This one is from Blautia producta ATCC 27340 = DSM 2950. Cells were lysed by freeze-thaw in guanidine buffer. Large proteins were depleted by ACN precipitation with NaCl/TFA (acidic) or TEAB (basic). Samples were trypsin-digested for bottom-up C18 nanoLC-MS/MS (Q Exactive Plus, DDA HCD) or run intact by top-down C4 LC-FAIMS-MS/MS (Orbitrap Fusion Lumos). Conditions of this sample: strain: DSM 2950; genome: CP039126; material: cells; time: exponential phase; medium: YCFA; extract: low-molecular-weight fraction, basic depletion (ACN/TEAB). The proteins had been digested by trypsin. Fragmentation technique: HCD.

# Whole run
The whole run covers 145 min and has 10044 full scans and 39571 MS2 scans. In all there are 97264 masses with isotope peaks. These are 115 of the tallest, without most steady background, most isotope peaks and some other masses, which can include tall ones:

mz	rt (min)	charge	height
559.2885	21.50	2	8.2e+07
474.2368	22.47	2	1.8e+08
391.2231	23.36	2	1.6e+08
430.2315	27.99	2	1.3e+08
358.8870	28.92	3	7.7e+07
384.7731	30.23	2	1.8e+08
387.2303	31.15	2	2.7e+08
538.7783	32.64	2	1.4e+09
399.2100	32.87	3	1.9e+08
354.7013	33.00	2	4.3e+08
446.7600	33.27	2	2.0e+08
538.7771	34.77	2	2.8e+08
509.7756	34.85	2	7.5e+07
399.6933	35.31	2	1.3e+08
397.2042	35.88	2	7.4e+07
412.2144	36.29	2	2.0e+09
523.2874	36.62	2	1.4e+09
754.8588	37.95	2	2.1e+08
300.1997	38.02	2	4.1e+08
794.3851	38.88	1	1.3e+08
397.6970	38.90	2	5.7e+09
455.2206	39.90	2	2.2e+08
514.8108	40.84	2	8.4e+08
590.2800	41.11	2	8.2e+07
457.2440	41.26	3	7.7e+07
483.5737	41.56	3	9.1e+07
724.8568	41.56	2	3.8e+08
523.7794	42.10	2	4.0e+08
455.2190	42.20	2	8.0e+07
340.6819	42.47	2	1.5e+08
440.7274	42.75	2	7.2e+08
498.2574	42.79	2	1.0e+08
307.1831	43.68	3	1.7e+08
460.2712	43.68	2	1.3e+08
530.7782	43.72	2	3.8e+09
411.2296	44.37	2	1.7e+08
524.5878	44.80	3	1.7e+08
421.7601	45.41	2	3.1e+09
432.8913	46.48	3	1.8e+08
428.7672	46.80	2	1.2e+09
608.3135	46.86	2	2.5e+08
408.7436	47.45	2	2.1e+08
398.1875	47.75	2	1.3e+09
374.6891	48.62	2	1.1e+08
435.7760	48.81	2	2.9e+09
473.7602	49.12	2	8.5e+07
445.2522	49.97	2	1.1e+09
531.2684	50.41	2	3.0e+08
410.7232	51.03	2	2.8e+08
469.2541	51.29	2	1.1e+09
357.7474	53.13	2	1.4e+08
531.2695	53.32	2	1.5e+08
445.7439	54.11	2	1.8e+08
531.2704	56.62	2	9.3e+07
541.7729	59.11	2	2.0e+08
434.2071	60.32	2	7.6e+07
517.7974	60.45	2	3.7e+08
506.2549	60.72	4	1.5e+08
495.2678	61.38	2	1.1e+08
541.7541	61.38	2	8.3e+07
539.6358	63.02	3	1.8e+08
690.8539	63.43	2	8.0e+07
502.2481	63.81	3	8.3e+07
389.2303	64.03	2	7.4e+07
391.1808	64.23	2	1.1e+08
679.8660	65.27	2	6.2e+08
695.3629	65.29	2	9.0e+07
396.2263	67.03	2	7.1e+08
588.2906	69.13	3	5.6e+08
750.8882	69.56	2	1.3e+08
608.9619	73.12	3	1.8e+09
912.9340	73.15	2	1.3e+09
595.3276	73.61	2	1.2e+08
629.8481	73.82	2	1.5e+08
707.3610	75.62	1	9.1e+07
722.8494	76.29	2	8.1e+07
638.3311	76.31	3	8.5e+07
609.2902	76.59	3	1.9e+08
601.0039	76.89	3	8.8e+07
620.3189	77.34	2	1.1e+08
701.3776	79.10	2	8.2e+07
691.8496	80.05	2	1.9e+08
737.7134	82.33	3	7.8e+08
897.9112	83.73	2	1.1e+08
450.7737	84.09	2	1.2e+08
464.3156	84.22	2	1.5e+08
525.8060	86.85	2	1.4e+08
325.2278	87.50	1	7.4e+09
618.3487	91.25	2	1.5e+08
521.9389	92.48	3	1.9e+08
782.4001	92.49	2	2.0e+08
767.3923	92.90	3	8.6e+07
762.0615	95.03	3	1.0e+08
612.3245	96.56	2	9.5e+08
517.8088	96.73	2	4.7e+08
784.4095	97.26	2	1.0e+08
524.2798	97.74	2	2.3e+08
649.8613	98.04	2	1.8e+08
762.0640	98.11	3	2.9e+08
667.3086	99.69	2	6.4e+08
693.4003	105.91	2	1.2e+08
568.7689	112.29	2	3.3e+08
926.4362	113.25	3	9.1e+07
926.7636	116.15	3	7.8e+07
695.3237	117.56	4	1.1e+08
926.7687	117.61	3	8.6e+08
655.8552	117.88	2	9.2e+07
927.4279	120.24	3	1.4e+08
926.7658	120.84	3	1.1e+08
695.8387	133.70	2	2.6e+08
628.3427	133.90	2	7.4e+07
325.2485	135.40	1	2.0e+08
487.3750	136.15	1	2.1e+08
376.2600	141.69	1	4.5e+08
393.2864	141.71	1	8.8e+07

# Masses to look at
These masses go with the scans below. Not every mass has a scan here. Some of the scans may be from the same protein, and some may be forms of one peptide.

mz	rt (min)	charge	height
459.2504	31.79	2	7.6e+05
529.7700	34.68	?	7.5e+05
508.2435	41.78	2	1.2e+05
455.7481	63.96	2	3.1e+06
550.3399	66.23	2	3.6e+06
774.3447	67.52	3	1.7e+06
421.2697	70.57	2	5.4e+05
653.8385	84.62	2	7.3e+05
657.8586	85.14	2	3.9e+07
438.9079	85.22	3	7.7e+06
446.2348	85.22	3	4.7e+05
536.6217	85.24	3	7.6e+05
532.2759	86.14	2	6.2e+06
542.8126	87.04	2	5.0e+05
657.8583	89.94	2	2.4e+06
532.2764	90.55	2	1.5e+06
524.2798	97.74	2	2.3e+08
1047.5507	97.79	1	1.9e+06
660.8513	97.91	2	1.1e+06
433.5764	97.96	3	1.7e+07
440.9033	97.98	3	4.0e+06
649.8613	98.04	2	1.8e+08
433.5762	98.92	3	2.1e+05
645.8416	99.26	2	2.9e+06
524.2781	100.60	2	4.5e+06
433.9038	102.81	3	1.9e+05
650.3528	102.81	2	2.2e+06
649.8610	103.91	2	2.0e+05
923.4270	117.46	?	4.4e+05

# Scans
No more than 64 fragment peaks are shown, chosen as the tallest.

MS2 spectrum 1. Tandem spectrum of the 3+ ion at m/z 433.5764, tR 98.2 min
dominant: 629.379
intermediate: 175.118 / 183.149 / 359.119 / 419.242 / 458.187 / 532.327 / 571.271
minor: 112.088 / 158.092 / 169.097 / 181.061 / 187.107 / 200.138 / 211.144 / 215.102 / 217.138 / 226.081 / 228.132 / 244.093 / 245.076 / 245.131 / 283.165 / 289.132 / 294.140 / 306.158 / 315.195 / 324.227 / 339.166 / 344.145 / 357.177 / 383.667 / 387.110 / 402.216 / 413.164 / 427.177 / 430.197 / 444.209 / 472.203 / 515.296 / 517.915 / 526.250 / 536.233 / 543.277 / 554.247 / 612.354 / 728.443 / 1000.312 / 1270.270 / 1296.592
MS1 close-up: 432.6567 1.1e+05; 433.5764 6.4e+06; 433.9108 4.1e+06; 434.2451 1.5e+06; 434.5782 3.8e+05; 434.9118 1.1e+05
Putative peptide: VDENIVPILMR, probability 0.99
Annotation: y1 (175.118) | y2 (306.158) | y3 (419.242) | y4 (532.327) | y5 (629.379) | y5^2+ (315.195) | y6 (728.443) | b2 (215.102) | b3 (344.145) | b4 (458.187) | b5 (571.271) | y1-NH3 (158.092) | y2-NH3 (289.132) | y3-NH3 (402.216) | y4-NH3 (515.296) | y5-NH3 (612.354) | b5-NH3 (554.247) | a2 (187.107) | a5 (543.277) | internal PI-CO (183.149) | internal NI-CO (200.138) | internal PI (211.144) | internal LM-CO (217.138) | internal EN-H2O (226.081) | internal NI (228.132) | internal EN (244.093) | internal DE (245.076) | internal LM (245.131) | internal PIL (324.227) | internal ENI-H2O (339.166) | internal ENI (357.177) | internal DEN (359.119) | internal DENI (472.203) | Imm-R-NH3 (112.088)

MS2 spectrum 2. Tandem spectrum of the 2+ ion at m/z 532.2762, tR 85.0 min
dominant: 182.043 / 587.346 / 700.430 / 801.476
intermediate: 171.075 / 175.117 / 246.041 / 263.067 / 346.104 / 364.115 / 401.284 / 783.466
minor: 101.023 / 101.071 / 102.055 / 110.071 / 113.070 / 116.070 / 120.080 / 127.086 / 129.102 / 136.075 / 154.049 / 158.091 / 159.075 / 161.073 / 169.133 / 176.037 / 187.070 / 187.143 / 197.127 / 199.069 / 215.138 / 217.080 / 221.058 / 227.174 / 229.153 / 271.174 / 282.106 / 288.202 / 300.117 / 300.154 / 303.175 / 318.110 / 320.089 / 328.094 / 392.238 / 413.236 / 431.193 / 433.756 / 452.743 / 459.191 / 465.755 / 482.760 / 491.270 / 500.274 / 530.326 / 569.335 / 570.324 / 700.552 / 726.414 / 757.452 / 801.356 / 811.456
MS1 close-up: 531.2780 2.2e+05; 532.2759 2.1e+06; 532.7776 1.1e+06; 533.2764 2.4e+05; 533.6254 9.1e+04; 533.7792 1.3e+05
Putative peptide: DM[Oxidation]TIGELLR, probability 0.99
Annotation: y1 (175.117) | y2 (288.202) | y3 (401.284) | y4 (530.326) | y5 (587.346) | y6 (700.430) | y7 (801.476) | b2 (263.067) | b3 (364.115) | y1-NH3 (158.091) | y2-NH3 (271.174) | y5-H2O (569.335) | y5-NH3 (570.324) | y7-H2O (783.466) | y7-H2O^2+ (392.238) | y8-H2O^2+ (465.755) | b2-CH4SO (199.069) | b3-CH4SO (300.117) | b3-H2O (346.104) | b4-H2O (459.191) | precursor-CH4SO^2+ (500.274) | internal GE-CO (159.075) | internal GE (187.070) | internal TI-CO (187.143) | internal TI-H2O (197.127) | internal TI (215.138) | internal LL (227.174) | internal IGE (300.154) | internal IGEL (413.236) | Imm-E (102.055)

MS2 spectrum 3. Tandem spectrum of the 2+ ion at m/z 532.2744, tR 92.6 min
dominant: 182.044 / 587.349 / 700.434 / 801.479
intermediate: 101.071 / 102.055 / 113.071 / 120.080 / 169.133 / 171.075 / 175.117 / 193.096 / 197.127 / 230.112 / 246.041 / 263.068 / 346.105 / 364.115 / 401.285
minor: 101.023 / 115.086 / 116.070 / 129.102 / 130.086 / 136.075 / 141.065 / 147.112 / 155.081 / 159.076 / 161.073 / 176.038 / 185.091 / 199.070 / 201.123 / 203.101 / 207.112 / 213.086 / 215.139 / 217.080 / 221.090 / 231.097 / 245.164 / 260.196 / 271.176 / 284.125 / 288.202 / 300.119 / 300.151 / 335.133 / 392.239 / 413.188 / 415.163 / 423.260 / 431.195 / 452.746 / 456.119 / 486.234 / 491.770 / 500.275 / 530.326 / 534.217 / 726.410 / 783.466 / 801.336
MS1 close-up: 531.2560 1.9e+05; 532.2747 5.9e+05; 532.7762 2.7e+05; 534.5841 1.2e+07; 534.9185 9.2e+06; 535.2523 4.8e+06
Same precursor as scan 2, but 8 min later. Recurring here: scan 2's b3, y1, y2, y3, y4, y5, y6 and y7.
Putative peptide: DM[Oxidation]TIGELLR, probability 0.99
Annotation: y1 (175.117) | y2 (288.202) | y3 (401.285) | y4 (530.326) | y5 (587.349) | y6 (700.434) | y7 (801.479) | b2 (263.068) | b3 (364.115) | b5 (534.217) | y2-NH3 (271.176) | y7-H2O (783.466) | y7-H2O^2+ (392.239) | b2-CH4SO (199.070) | b3-CH4SO (300.119) | b3-H2O (346.105) | precursor-CH4SO^2+ (500.275) | internal TI-H2O (197.127) | internal TI (215.139) | Imm-E (102.055)

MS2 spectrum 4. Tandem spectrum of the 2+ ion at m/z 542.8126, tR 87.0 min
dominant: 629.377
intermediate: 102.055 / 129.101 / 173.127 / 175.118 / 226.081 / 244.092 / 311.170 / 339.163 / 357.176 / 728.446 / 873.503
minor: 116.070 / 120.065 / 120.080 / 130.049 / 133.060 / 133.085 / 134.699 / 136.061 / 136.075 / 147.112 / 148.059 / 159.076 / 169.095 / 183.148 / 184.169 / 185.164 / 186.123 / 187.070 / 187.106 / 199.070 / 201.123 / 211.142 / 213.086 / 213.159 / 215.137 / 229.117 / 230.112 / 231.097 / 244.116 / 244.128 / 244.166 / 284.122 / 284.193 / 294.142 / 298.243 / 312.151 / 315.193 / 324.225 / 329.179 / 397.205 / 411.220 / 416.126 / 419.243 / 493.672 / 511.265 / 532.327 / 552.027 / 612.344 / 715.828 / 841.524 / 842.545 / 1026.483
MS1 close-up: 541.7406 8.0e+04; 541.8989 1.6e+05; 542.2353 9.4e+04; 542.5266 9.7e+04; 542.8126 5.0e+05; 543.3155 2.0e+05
Relative to scan 1, this peptide measures about 214.10 Da lighter. The peaks in common include scan 1's y1, y3, y4, y5, y5^2+ and y6. Moved by the same mass: that scan's b4 to 244.092 (b2 here), b5 to 357.176 (b3 here).
Putative peptide: ENIVPILMR, probability 0.99
Annotation: y1 (175.118) | y3 (419.243) | y4 (532.327) | y5 (629.377) | y5^2+ (315.193) | y6 (728.446) | y7 (841.524) | b2 (244.092) | b3 (357.176) | b2-H2O (226.081) | b3-H2O (339.163) | a1 (102.055) | a3 (329.179) | internal PI-CO (183.148) | internal IV-CO (185.164) | internal PI (211.142) | internal IV (213.159) | internal PIL (324.225)

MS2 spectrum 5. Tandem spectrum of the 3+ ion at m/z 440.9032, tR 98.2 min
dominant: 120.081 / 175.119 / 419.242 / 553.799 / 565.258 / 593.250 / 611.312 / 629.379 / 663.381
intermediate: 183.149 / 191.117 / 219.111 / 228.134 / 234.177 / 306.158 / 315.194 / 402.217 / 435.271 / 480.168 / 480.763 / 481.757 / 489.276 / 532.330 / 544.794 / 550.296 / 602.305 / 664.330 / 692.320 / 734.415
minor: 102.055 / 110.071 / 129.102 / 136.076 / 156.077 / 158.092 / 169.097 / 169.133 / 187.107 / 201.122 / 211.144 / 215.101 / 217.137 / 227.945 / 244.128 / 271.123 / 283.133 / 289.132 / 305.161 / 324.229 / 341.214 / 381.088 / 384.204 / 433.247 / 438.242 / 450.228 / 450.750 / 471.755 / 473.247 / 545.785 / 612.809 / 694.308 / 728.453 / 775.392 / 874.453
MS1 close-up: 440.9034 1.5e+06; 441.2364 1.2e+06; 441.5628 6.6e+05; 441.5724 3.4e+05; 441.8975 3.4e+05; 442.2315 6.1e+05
Compared with scan 1, this peptide measures about 21.98 Da heavier. Shared peaks include that scan's b2, y1, y2, y3, y4, y5, y5^2+ and y6. Shifted by that mass: that scan's b4 to 480.168, b5 to 593.250.
Putative peptide: VDENIVPILMR with a sodium ion in place of a proton (+21.982 Da) (unlocalised), probability 0.90
Annotation: y1 (175.119) | y2 (306.158) | y3 (419.242) | y4 (532.330) | y5 (629.379) | y5^2+ (315.194) | y6 (728.453) | y9^2+ (553.799) | y10^2+ (611.312) | b2 (215.101) | b4 (480.168) | b5 (593.250) | b6 (692.320) | y1-NH3 (158.092) | y2-NH3 (289.132) | y3-NH3 (402.217) | y9-H2O^2+ (544.794) | y10-H2O^2+ (602.305) | a2 (187.107) | a5 (565.258) | a6 (664.330) | internal PI-CO (183.149) | internal PI (211.144) | internal NI (228.134) | internal PIL (324.229)

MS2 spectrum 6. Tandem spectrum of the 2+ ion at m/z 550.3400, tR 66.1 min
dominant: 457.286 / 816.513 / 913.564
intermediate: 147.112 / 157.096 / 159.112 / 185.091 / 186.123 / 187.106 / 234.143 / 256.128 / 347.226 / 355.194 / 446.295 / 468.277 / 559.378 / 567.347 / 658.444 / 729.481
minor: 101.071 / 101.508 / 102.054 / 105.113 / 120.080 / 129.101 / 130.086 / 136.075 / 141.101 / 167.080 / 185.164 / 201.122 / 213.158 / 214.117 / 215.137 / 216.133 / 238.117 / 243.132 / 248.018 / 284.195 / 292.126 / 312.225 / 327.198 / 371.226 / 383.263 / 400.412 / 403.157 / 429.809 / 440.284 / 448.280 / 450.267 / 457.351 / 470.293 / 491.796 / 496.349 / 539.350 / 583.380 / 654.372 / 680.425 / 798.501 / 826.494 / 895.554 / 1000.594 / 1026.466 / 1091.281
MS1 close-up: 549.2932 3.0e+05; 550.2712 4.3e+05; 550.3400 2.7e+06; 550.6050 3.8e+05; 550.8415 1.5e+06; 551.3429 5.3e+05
Putative peptide: VSPSAVLVISK, probability 0.99
Annotation: y1 (147.112) | y2 (234.143) | y3 (347.226) | y4 (446.295) | y5 (559.378) | y6 (658.444) | y7 (729.481) | y8 (816.513) | y9 (913.564) | y9^2+ (457.286) | y10 (1000.594) | b2 (187.106) | b7 (654.372) | y1-H2O (129.101) | y1-NH3 (130.086) | y2-H2O (216.133) | y8-H2O (798.501) | y9-H2O (895.554) | y9-H2O^2+ (448.280) | y10-H2O^2+ (491.796) | a2 (159.112) | internal SP-CO (157.096) | internal SP-H2O (167.080) | internal SP (185.091) | internal VL-CO (185.164) | internal IS (201.122) | internal VL (213.158) | internal PSA-H2O (238.117) | internal PSA (256.128) | internal AVL (284.195) | internal VLV (312.225) | internal PSAV (355.194) | internal SAVL (371.226) | internal AVLV (383.263) | internal PSAVL (468.277) | internal PSAVLV (567.347)

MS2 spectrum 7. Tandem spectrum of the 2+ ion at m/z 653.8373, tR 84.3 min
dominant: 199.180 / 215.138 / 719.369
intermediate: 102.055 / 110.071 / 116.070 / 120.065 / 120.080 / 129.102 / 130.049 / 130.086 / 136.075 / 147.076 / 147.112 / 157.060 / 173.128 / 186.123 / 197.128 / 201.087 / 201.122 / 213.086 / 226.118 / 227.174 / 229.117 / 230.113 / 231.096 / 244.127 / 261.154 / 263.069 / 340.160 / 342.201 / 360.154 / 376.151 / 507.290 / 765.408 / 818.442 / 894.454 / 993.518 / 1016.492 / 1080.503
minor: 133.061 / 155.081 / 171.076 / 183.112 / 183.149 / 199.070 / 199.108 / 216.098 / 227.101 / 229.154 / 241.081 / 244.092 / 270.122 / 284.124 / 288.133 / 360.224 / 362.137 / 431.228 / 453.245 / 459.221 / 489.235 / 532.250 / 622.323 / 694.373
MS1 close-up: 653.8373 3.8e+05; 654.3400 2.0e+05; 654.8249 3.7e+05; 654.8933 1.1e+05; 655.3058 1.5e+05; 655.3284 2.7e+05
Putative peptide: ILDM[Oxidation]VPDFVNK, probability 0.99
Annotation: y1 (147.112) | y2 (261.154) | y3 (360.224) | y4 (507.290) | y5 (622.323) | y6 (719.369) | y7 (818.442) | y9 (1080.503) | b2 (227.174) | b3 (342.201) | b4 (489.235) | y1-H2O (129.102) | y1-NH3 (130.086) | y2-NH3 (244.127) | a2 (199.180) | internal PDF (360.154) | internal DM[Oxidation]V (362.137) | internal LDM[Oxidation] (376.151) | internal VPDF (459.221) | Imm-F (120.080)

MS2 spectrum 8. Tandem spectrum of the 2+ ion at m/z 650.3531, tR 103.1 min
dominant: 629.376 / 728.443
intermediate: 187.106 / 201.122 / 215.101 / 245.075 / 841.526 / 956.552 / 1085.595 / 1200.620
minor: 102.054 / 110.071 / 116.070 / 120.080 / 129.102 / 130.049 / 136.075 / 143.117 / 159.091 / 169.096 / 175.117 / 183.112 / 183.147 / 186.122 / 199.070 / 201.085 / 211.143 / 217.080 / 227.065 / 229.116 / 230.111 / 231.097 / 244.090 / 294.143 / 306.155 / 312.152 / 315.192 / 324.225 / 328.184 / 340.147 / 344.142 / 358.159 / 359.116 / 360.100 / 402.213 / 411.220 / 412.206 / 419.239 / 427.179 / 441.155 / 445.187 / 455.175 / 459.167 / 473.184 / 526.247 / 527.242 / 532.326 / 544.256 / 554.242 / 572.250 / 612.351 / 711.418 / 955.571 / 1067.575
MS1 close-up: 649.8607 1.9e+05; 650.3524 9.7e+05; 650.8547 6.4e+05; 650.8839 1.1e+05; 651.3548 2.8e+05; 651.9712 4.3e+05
Against scan 1, the neutral mass is about 0.98 Da heavier. Shared peaks include scan 1's b3, y1, y2, y3, y4, y5, y5^2+ and y6. Moved by the same mass: scan 1's b4 to 459.167, b5 to 572.250.
Putative peptide: VDEN[Deamidated]IVPILMR, probability 0.99
Annotation: y1 (175.117) | y2 (306.155) | y3 (419.239) | y4 (532.326) | y5 (629.376) | y5^2+ (315.192) | y6 (728.443) | y7 (841.526) | y8 (956.552) | y9 (1085.595) | y10 (1200.620) | b2 (215.101) | b3 (344.142) | b4 (459.167) | b5 (572.250) | y3-NH3 (402.213) | y5-NH3 (612.351) | y6-NH3 (711.418) | y9-H2O (1067.575) | b4-H2O (441.155) | b5-H2O (554.242) | a2 (187.106) | a5 (544.256) | internal PI-CO (183.147) | internal N[Deamidated]I-CO (201.122) | internal PI (211.143) | internal DE-CO (217.080) | internal DE-H2O (227.065) | internal N[Deamidated]I (229.116) | internal DE (245.075) | internal PIL (324.225) | internal N[Deamidated]IV (328.184) | internal EN[Deamidated]I-H2O (340.147) | internal EN[Deamidated]I (358.159) | internal DEN[Deamidated] (360.100) | internal DEN[Deamidated]I (473.184) | Imm-E (102.054)

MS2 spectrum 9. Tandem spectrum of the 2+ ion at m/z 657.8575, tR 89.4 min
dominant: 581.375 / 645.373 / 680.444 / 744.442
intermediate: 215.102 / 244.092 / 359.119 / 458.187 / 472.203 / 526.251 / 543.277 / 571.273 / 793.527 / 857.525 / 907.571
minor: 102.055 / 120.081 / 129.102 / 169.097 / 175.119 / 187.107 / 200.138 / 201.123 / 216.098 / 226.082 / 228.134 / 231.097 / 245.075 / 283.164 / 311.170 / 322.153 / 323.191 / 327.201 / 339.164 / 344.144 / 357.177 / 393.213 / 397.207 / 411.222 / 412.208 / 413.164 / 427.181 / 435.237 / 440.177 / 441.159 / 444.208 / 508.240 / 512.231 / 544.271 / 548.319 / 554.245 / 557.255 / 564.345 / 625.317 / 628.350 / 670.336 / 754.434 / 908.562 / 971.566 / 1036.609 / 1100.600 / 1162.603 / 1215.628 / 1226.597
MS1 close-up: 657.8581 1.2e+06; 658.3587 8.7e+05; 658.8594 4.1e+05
Against scan 1, the neutral mass is about 15.99 Da heavier. Shared peaks include that scan's b2, b3, b4, b5 and y1. Moved by the same mass, divided by the ion's charge: that scan's y2 to 322.153, y3 to 435.237, y4 to 548.319, y5 to 645.373, y5^2+ to 323.191.
Putative peptide: VDENIVPILM[Oxidation]R, probability 0.99
Annotation: y1 (175.119) | y2 (322.153) | y3 (435.237) | y4 (548.319) | y5 (645.373) | y5^2+ (323.191) | y6 (744.442) | y7 (857.525) | y8 (971.566) | y9 (1100.600) | y10 (1215.628) | b2 (215.102) | b3 (344.144) | b4 (458.187) | b5 (571.273) | b6 (670.336) | y5-CH4SO (581.375) | y5-NH3 (628.350) | y6-CH4SO (680.444) | y7-CH4SO (793.527) | y8-CH4SO (907.571) | y9-CH4SO (1036.609) | b4-H2O (440.177) | b4-NH3 (441.159) | b5-NH3 (554.245) | a2 (187.107) | a5 (543.277) | internal NI-CO (200.138) | internal EN-CO (216.098) | internal EN-H2O (226.082) | internal NI (228.134) | internal EN (244.092) | internal DE (245.075) | internal NIV (327.201) | internal ENI-H2O (339.164) | internal ENI (357.177) | internal DEN (359.119) | internal DENI (472.203) | Imm-E (102.055)

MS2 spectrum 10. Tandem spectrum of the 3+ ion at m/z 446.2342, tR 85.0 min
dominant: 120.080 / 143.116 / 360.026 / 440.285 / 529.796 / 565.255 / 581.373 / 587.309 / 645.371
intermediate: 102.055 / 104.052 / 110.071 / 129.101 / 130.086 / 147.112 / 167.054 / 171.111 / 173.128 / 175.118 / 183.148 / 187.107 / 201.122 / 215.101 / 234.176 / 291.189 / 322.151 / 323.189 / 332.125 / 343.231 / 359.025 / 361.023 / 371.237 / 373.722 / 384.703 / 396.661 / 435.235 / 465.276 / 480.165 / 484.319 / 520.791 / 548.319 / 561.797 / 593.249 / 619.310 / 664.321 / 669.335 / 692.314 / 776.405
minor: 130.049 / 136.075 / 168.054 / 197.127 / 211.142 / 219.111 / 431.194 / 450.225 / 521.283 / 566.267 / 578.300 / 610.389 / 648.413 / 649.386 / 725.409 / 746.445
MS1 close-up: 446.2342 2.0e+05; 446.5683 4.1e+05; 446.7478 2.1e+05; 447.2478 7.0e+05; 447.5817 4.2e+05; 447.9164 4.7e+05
Relative to scan 5, the neutral mass is about 15.99 Da heavier. Recurring here: that scan's b2, b4, b5, b6 and y1. Moved by the same mass, divided by the ion's charge: that scan's y2 to 322.151, y3 to 435.235, y4 to 548.319, y5 to 645.371, y5^2+ to 323.189.
Putative peptide: VDENIVPILM[Oxidation]R plus a sodium ion in place of a proton (+21.982 Da), site not determined, probability 0.90
Annotation: y1 (175.118) | y2 (322.151) | y3 (435.235) | y4 (548.319) | y5 (645.371) | y5^2+ (323.189) | y9^2+ (561.797) | y10^2+ (619.310) | b2 (215.101) | b4 (480.165) | b5 (593.249) | b6 (692.314) | y3-CH4SO (371.237) | y4-CH4SO (484.319) | y5-CH4SO (581.373) | y5-CH4SO^2+ (291.189) | y9-CH4SO^2+ (529.796) | y10-CH4SO^2+ (587.309) | a2 (187.107) | a5 (565.255) | a6 (664.321) | Imm-M (104.052)

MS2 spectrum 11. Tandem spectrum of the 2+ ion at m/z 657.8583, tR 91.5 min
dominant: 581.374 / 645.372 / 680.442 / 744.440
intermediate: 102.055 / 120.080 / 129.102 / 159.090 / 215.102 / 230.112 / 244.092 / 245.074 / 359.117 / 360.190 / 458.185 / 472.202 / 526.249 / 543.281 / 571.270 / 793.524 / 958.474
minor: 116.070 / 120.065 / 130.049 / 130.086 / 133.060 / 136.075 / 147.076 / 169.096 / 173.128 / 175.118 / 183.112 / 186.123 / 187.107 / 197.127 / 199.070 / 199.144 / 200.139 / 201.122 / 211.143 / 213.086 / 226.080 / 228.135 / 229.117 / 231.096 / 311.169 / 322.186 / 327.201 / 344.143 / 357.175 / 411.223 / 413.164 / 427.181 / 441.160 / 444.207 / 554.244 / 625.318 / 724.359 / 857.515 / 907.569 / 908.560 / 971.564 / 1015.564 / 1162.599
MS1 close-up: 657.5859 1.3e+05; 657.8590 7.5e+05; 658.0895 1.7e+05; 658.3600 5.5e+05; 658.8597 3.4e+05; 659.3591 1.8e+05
The same precursor as scan 9, but 2 min later. Shared peaks include scan 9's b2, b3, b4, b5, y1, y5, y6 and y8.
Putative peptide: VDENIVPILM[Oxidation]R, probability 0.99
Annotation: y1 (175.118) | y5 (645.372) | y6 (744.440) | y8 (971.564) | b2 (215.102) | b3 (344.143) | b4 (458.185) | b5 (571.270) | y5-CH4SO (581.374) | y6-CH4SO (680.442) | y7-CH4SO (793.524) | y8-CH4SO (907.569) | b4-NH3 (441.160) | b5-NH3 (554.244) | a2 (187.107) | internal NIV (327.201) | internal ENI (357.175) | internal DEN (359.117) | internal DENI (472.202) | Imm-E (102.055)

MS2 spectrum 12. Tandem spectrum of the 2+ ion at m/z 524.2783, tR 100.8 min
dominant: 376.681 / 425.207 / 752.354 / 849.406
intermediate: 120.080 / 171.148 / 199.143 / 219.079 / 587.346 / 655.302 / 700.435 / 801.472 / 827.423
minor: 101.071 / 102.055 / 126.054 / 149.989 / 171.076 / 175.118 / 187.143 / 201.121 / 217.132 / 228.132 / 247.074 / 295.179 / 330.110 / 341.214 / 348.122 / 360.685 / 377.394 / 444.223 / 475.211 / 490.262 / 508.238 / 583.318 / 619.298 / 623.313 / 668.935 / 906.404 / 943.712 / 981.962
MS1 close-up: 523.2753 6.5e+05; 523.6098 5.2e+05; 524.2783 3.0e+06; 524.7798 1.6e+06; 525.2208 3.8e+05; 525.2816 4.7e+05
Against scan 3, the neutral mass is about 15.99 Da lighter. Shared peaks include scan 3's y1, y5, y6 and y7. Moved by the same mass: scan 3's b2 to 247.074, b3 to 348.122.
Putative peptide: DMTIGELLR, probability 0.90
Annotation: y1 (175.118) | y5 (587.346) | y6 (700.435) | y7 (801.472) | b2 (247.074) | b3 (348.122) | b3-H2O (330.110) | a2 (219.079) | Imm-E (102.055)

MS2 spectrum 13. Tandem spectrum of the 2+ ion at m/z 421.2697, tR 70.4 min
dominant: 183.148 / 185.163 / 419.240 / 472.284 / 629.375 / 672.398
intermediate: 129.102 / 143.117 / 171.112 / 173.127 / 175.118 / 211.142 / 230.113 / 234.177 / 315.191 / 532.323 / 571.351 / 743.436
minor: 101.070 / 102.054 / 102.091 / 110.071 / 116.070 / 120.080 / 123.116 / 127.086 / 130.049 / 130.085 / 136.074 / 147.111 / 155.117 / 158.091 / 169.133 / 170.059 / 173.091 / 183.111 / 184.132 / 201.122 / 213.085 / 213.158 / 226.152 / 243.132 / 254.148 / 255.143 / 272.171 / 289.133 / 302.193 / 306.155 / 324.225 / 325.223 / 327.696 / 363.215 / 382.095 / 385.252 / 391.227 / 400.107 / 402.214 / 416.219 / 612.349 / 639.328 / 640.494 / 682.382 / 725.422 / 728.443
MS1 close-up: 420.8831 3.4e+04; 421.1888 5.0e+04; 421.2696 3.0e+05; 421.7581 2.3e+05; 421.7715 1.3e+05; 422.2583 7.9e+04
Compared with scan 4, this peptide measures about 243.09 Da lighter. Recurring here: that scan's y1, y3, y4, y5, y5^2+ and y6.
Putative peptide: IVPILMR, probability 0.99
Annotation: y1 (175.118) | y2 (306.155) | y3 (419.240) | y4 (532.323) | y5 (629.375) | y5^2+ (315.191) | y6 (728.443) | b2 (213.158) | y1-NH3 (158.091) | y2-NH3 (289.133) | y3-NH3 (402.214) | y5-NH3 (612.349) | a2 (185.163) | internal PI-CO (183.148) | internal PI (211.142) | internal PIL (324.225)

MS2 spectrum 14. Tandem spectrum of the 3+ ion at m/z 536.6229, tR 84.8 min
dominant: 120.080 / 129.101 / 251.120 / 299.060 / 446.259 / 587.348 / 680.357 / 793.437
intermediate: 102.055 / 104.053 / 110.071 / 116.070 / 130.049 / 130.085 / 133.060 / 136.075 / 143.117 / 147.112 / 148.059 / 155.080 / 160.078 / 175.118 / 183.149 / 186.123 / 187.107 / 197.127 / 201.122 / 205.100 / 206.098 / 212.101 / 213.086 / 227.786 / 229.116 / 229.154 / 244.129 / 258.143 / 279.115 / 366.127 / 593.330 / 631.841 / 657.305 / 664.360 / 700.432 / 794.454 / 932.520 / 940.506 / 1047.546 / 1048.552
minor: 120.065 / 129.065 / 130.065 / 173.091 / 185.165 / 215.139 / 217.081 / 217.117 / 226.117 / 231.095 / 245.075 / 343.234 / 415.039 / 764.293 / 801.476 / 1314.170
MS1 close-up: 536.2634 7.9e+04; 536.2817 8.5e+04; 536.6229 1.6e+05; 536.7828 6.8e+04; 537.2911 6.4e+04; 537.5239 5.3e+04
Compared with scan 12, this peptide measures about 560.30 Da heavier. Recurring here: scan 12's y1, y5, y6 and y7.
Putative peptide: MTISKDMTIGELLR, probability 0.90
Annotation: y1 (175.118) | y5 (587.348) | y6 (700.432) | y7 (801.476) | y8 (932.520) | y9 (1047.546) | y11^2+ (631.841) | a2 (205.100) | Imm-E (102.055) | Imm-M (104.053) | y9 isotope (1048.552)

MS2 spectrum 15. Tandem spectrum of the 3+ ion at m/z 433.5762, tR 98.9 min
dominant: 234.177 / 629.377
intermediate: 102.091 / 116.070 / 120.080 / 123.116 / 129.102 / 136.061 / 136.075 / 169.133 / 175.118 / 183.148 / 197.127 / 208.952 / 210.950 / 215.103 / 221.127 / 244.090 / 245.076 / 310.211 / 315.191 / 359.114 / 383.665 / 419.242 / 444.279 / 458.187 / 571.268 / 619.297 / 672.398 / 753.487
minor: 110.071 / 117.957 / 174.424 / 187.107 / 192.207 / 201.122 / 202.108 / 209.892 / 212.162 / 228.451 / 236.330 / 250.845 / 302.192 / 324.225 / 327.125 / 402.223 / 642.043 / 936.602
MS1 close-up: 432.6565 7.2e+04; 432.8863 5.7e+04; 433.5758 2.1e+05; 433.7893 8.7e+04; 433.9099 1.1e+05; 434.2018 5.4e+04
The same precursor as scan 1. The peaks in common include scan 1's b2, b4, b5, y1, y3, y5 and y5^2+.
Putative peptide: VDENIVPILMR, probability 0.99
Annotation: y1 (175.118) | y3 (419.242) | y5 (629.377) | y5^2+ (315.191) | b2 (215.103) | b4 (458.187) | b5 (571.268) | a2 (187.107) | internal IVP (310.211) | internal PIL (324.225)

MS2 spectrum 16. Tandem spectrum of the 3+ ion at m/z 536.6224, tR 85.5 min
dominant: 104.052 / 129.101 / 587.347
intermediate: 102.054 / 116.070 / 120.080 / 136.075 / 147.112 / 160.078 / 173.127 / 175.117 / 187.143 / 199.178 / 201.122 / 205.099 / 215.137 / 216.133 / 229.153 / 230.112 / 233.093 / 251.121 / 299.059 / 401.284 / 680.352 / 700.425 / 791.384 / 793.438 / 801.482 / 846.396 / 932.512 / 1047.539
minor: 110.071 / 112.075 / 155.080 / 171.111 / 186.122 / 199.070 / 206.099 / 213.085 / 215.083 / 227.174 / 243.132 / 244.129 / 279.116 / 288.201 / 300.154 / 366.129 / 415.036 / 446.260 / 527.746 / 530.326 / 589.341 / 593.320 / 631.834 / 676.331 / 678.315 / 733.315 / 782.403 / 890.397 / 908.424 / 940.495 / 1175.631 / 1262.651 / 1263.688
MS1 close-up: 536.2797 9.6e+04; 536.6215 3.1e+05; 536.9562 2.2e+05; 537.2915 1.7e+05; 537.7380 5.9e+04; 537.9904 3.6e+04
Same precursor as scan 14. Shared peaks include scan 14's y1, y5, y6, y7, y8, y9 and y11^2+.
Putative peptide: MTISKDMTIGELLR, probability 0.99
Annotation: y1 (175.117) | y2 (288.201) | y3 (401.284) | y4 (530.326) | y5 (587.347) | y6 (700.425) | y7 (801.482) | y8 (932.512) | y9 (1047.539) | y10 (1175.631) | y11 (1262.651) | y11^2+ (631.834) | b2 (233.093) | b6 (676.331) | b8 (908.424) | b2-H2O (215.083) | b8-H2O (890.397) | a2 (205.099) | internal IGE (300.154) | Imm-E (102.054) | Imm-M (104.052)

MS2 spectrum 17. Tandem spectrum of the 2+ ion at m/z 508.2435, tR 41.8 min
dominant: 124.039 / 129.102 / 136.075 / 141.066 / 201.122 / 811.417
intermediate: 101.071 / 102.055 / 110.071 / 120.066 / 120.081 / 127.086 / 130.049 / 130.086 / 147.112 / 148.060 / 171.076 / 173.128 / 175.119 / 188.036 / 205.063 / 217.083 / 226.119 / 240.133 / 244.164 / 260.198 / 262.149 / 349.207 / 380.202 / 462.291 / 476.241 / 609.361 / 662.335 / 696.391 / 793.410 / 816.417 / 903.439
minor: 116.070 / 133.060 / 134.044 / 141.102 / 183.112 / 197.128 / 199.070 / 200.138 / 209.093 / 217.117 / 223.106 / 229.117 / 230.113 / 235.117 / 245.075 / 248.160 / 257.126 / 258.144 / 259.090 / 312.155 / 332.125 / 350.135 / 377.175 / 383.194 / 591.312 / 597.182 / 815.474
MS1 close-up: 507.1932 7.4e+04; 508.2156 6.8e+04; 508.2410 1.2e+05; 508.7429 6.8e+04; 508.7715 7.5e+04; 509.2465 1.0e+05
Putative peptide: GM[Oxidation]DSFITTK, probability 0.99
Annotation: y1 (147.112) | y2 (248.160) | y3 (349.207) | y4 (462.291) | y5 (609.361) | y6 (696.391) | y7 (811.417) | b2 (205.063) | y1-H2O (129.102) | y1-NH3 (130.086) | y7-H2O (793.410) | b2-CH4SO (141.066) | precursor-CH4SO^2+ (476.241) | internal DSF-H2O (332.125) | internal DSF (350.135) | Imm-F (120.081)

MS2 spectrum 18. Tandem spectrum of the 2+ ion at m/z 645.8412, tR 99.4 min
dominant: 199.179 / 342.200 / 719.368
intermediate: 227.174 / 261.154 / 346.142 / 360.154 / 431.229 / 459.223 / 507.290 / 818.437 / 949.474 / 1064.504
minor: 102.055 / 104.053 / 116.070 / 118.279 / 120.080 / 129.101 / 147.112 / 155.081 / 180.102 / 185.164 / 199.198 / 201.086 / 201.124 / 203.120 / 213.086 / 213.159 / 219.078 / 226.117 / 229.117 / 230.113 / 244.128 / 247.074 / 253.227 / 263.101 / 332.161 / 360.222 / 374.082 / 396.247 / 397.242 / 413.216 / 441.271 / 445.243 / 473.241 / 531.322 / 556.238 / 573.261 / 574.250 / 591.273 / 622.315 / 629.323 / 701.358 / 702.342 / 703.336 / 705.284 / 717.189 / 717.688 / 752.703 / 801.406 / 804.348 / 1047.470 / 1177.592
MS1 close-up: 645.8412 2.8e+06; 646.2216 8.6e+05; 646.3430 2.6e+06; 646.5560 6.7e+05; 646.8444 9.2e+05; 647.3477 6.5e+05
Compared with scan 7, this peptide measures about 15.99 Da lighter. Recurring here: scan 7's b3, y1, y2, y3, y4, y5, y6 and y7. Shifted by that mass: scan 7's b4 to 473.241, y9 to 1064.504.
Putative peptide: ILDMVPDFVNK, probability 0.99
Annotation: y1 (147.112) | y2 (261.154) | y3 (360.222) | y4 (507.290) | y5 (622.315) | y6 (719.368) | y7 (818.437) | y8 (949.474) | y9 (1064.504) | y10 (1177.592) | b2 (227.174) | b3 (342.200) | b4 (473.241) | y1-H2O (129.101) | y2-NH3 (244.128) | y6-H2O (701.358) | y6-NH3 (702.342) | y7-NH3 (801.406) | y9-NH3 (1047.470) | a2 (199.179) | a4 (445.243) | internal LD-CO (201.124) | internal PD (213.086) | internal DM-CO (219.078) | internal LD (229.117) | internal DM (247.074) | internal DF (263.101) | internal DMV (346.142) | internal PDF (360.154) | internal LDMV (459.223) | internal PDFVN (573.261) | Imm-M (104.053) | Imm-F (120.080)

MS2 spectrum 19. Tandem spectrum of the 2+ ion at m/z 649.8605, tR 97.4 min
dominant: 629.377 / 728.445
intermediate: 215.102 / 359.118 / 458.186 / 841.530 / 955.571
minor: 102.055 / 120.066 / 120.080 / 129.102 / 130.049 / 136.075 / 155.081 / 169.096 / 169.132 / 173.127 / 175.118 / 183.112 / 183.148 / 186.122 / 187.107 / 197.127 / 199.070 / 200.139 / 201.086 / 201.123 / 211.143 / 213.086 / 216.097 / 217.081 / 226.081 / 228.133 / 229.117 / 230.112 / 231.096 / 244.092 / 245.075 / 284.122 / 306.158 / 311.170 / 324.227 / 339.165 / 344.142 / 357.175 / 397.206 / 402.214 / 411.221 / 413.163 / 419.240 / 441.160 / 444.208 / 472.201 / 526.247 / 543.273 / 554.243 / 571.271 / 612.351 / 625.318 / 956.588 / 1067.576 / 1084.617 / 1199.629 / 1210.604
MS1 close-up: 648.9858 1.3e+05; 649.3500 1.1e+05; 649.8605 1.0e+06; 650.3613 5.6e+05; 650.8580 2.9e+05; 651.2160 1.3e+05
The same neutral mass as scan 15, at another charge, but 2 min earlier. Recurring here: that scan's b2, b4, b5, y1, y3 and y5.
Putative peptide: VDENIVPILMR, probability 0.99
Annotation: y1 (175.118) | y2 (306.158) | y3 (419.240) | y5 (629.377) | y6 (728.445) | y7 (841.530) | y8 (955.571) | y9 (1084.617) | y10 (1199.629) | b2 (215.102) | b3 (344.142) | b4 (458.186) | b5 (571.271) | y3-NH3 (402.214) | y5-NH3 (612.351) | b4-NH3 (441.160) | b5-NH3 (554.243) | a2 (187.107) | a5 (543.273) | internal VP-CO (169.132) | internal PI-CO (183.148) | internal VP (197.127) | internal NI-CO (200.139) | internal PI (211.143) | internal EN-CO (216.097) | internal DE-CO (217.081) | internal EN-H2O (226.081) | internal NI (228.133) | internal EN (244.092) | internal DE (245.075) | internal PIL (324.227) | internal ENI-H2O (339.165) | internal ENI (357.175) | internal DEN (359.118) | internal DENI (472.201) | Imm-E (102.055)

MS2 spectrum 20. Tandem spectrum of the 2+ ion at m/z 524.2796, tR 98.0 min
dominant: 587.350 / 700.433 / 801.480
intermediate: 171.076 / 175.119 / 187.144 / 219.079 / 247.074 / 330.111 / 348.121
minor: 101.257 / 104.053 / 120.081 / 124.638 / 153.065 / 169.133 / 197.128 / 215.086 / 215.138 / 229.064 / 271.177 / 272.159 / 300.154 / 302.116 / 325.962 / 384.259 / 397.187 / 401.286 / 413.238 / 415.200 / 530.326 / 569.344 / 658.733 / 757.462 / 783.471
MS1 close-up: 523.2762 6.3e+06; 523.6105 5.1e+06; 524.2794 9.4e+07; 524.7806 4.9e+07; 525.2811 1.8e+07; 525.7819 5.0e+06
Same precursor as scan 12, but 3 min earlier. The peaks in common include that scan's b2, b3, y1, y5, y6 and y7.
Putative peptide: DMTIGELLR, probability 0.99
Annotation: y1 (175.119) | y3 (401.286) | y4 (530.326) | y5 (587.350) | y6 (700.433) | y7 (801.480) | b2 (247.074) | b3 (348.121) | y2-NH3 (271.177) | y3-NH3 (384.259) | y5-H2O (569.344) | y7-H2O (783.471) | b2-H2O (229.064) | b3-H2O (330.111) | a2 (219.079) | internal TI-CO (187.144) | internal TI-H2O (197.128) | internal TI (215.138) | internal TIG (272.159) | internal IGE (300.154) | internal IGEL (413.238) | Imm-M (104.053)

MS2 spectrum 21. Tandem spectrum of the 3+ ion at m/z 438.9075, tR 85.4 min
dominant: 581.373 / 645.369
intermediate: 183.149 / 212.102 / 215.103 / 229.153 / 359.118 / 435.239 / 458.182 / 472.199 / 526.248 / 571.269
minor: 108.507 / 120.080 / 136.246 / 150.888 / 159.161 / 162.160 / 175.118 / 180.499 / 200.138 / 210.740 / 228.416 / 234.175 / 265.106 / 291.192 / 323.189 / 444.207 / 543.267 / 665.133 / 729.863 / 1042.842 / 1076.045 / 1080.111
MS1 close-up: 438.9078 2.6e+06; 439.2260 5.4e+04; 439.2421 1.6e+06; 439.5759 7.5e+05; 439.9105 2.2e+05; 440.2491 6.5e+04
Same neutral mass as scan 9, at another charge, but 4 min earlier. The peaks in common include that scan's b2, b4, b5, y1, y3, y5 and y5^2+.
Putative peptide: VDENIVPILM[Oxidation]R, probability 0.99
Annotation: y1 (175.118) | y3 (435.239) | y5 (645.369) | y5^2+ (323.189) | b2 (215.103) | b4 (458.182) | b5 (571.269) | y5-CH4SO (581.373) | y5-CH4SO^2+ (291.192) | internal DEN (359.118) | internal DENI (472.199)

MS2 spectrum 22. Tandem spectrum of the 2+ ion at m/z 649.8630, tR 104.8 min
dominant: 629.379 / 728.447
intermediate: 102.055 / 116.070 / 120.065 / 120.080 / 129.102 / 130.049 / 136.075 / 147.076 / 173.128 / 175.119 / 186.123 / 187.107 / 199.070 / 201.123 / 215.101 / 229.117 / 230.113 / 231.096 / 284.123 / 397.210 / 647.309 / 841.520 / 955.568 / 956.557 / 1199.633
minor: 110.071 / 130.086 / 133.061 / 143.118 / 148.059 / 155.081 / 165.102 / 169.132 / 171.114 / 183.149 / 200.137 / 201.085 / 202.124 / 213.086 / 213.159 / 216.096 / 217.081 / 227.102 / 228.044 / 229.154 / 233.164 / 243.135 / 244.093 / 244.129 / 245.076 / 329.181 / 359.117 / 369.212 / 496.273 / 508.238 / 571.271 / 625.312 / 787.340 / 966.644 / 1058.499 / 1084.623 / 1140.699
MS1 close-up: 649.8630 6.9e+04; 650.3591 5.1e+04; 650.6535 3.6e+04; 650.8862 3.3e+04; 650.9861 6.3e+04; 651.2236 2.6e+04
Same neutral mass as scan 1, at another charge, but 7 min later. The peaks in common include that scan's b2, b5, y1, y5 and y6.
Putative peptide: VDENIVPILMR, probability 0.99
Annotation: y1 (175.119) | y5 (629.379) | y6 (728.447) | y7 (841.520) | y8 (955.568) | y9 (1084.623) | y10 (1199.633) | b2 (215.101) | b5 (571.271) | a2 (187.107) | internal DEN (359.117) | Imm-E (102.055)

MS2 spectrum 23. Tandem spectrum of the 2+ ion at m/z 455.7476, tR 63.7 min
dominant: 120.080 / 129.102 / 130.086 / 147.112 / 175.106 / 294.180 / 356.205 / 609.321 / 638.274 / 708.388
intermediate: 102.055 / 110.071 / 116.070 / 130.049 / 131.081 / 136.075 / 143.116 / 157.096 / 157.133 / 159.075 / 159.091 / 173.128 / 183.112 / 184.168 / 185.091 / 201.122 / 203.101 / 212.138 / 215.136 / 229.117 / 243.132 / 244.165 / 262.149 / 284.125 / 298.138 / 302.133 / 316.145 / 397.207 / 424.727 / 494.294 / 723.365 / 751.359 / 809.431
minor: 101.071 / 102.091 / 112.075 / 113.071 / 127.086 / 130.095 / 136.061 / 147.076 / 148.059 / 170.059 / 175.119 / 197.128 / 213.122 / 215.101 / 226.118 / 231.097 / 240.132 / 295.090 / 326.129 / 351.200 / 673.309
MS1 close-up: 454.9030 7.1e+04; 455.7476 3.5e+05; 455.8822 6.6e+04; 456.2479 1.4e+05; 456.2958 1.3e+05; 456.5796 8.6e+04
Putative peptide: TTVDSLFK, probability 0.99
Annotation: y1 (147.112) | y2 (294.180) | y4 (494.294) | y5 (609.321) | y6 (708.388) | y7 (809.431) | b2 (203.101) | y1-H2O (129.102) | y1-NH3 (130.086) | b2-H2O (185.091) | a2 (175.106) | internal VDS (302.133) | Imm-F (120.080)

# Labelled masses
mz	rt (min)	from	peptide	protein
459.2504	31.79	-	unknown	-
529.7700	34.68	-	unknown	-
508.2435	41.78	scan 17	GM[Oxidation]DSFITTK	Sporulation protein (A0ABX6J2P5)
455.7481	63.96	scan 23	TTVDSLFK	Sporulation protein (A0ABX6J2P5)
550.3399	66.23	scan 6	VSPSAVLVISK	Sporulation protein (A0ABX6J2P5)
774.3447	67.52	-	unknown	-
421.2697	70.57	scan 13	IVPILMR	DUF1858 domain-containing protein (A0ABX6JGS8)
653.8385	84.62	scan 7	ILDM[Oxidation]VPDFVNK	Sporulation protein (A0ABX6J2P5)
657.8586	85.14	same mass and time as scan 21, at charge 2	VDENIVPILM[Oxidation]R	DUF1858 domain-containing protein (A0ABX6JGS8)
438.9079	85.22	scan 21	VDENIVPILM[Oxidation]R	DUF1858 domain-containing protein (A0ABX6JGS8)
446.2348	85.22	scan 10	VDENIVPILM[Oxidation]R plus a sodium ion in place of a proton (+21.982 Da), site not determined	DUF1858 domain-containing protein (A0ABX6JGS8)
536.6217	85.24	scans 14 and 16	MTISKDMTIGELLR	DUF1858 domain-containing protein (A0ABX6JGS8)
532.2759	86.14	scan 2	DM[Oxidation]TIGELLR	DUF1858 domain-containing protein (A0ABX6JGS8)
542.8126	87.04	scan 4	ENIVPILMR	DUF1858 domain-containing protein (A0ABX6JGS8)
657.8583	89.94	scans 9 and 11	VDENIVPILM[Oxidation]R	DUF1858 domain-containing protein (A0ABX6JGS8)
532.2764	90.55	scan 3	DM[Oxidation]TIGELLR	DUF1858 domain-containing protein (A0ABX6JGS8)
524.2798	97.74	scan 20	DMTIGELLR	DUF1858 domain-containing protein (A0ABX6JGS8)
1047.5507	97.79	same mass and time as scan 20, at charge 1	DMTIGELLR	DUF1858 domain-containing protein (A0ABX6JGS8)
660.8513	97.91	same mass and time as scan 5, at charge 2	VDENIVPILMR + a sodium ion in place of a proton (+21.982 Da) (site open)	DUF1858 domain-containing protein (A0ABX6JGS8)
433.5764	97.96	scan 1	VDENIVPILMR	DUF1858 domain-containing protein (A0ABX6JGS8)
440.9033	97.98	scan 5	VDENIVPILMR and a sodium ion in place of a proton (+21.982 Da), position not fixed by the fragments	DUF1858 domain-containing protein (A0ABX6JGS8)
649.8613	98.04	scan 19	VDENIVPILMR	DUF1858 domain-containing protein (A0ABX6JGS8)
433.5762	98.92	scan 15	VDENIVPILMR	DUF1858 domain-containing protein (A0ABX6JGS8)
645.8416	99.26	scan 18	ILDMVPDFVNK	Sporulation protein (A0ABX6J2P5)
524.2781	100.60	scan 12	DMTIGELLR	DUF1858 domain-containing protein (A0ABX6JGS8)
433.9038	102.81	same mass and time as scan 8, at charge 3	VDEN[Deamidated]IVPILMR	DUF1858 domain-containing protein (A0ABX6JGS8)
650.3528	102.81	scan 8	VDEN[Deamidated]IVPILMR	DUF1858 domain-containing protein (A0ABX6JGS8)
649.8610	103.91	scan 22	VDENIVPILMR	DUF1858 domain-containing protein (A0ABX6JGS8)
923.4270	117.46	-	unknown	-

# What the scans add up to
- Scans 1, 2, 3, 4, 5, 8, 9, 10, 11, 12, 13, 14, 15, 16, 19, 20, 21 and 22: 5 peptides of DUF1858 domain-containing protein (GXM18_22615, A0ABX6JGS8). These scans cover residues 2-26 of its 67 residues.
- Scans 6, 7, 17, 18 and 23: 4 peptides of Sporulation protein (GXM18_01905, A0ABX6J2P5). These scans cover residues 9-25, 70-80 and 97-107 of its 140 residues.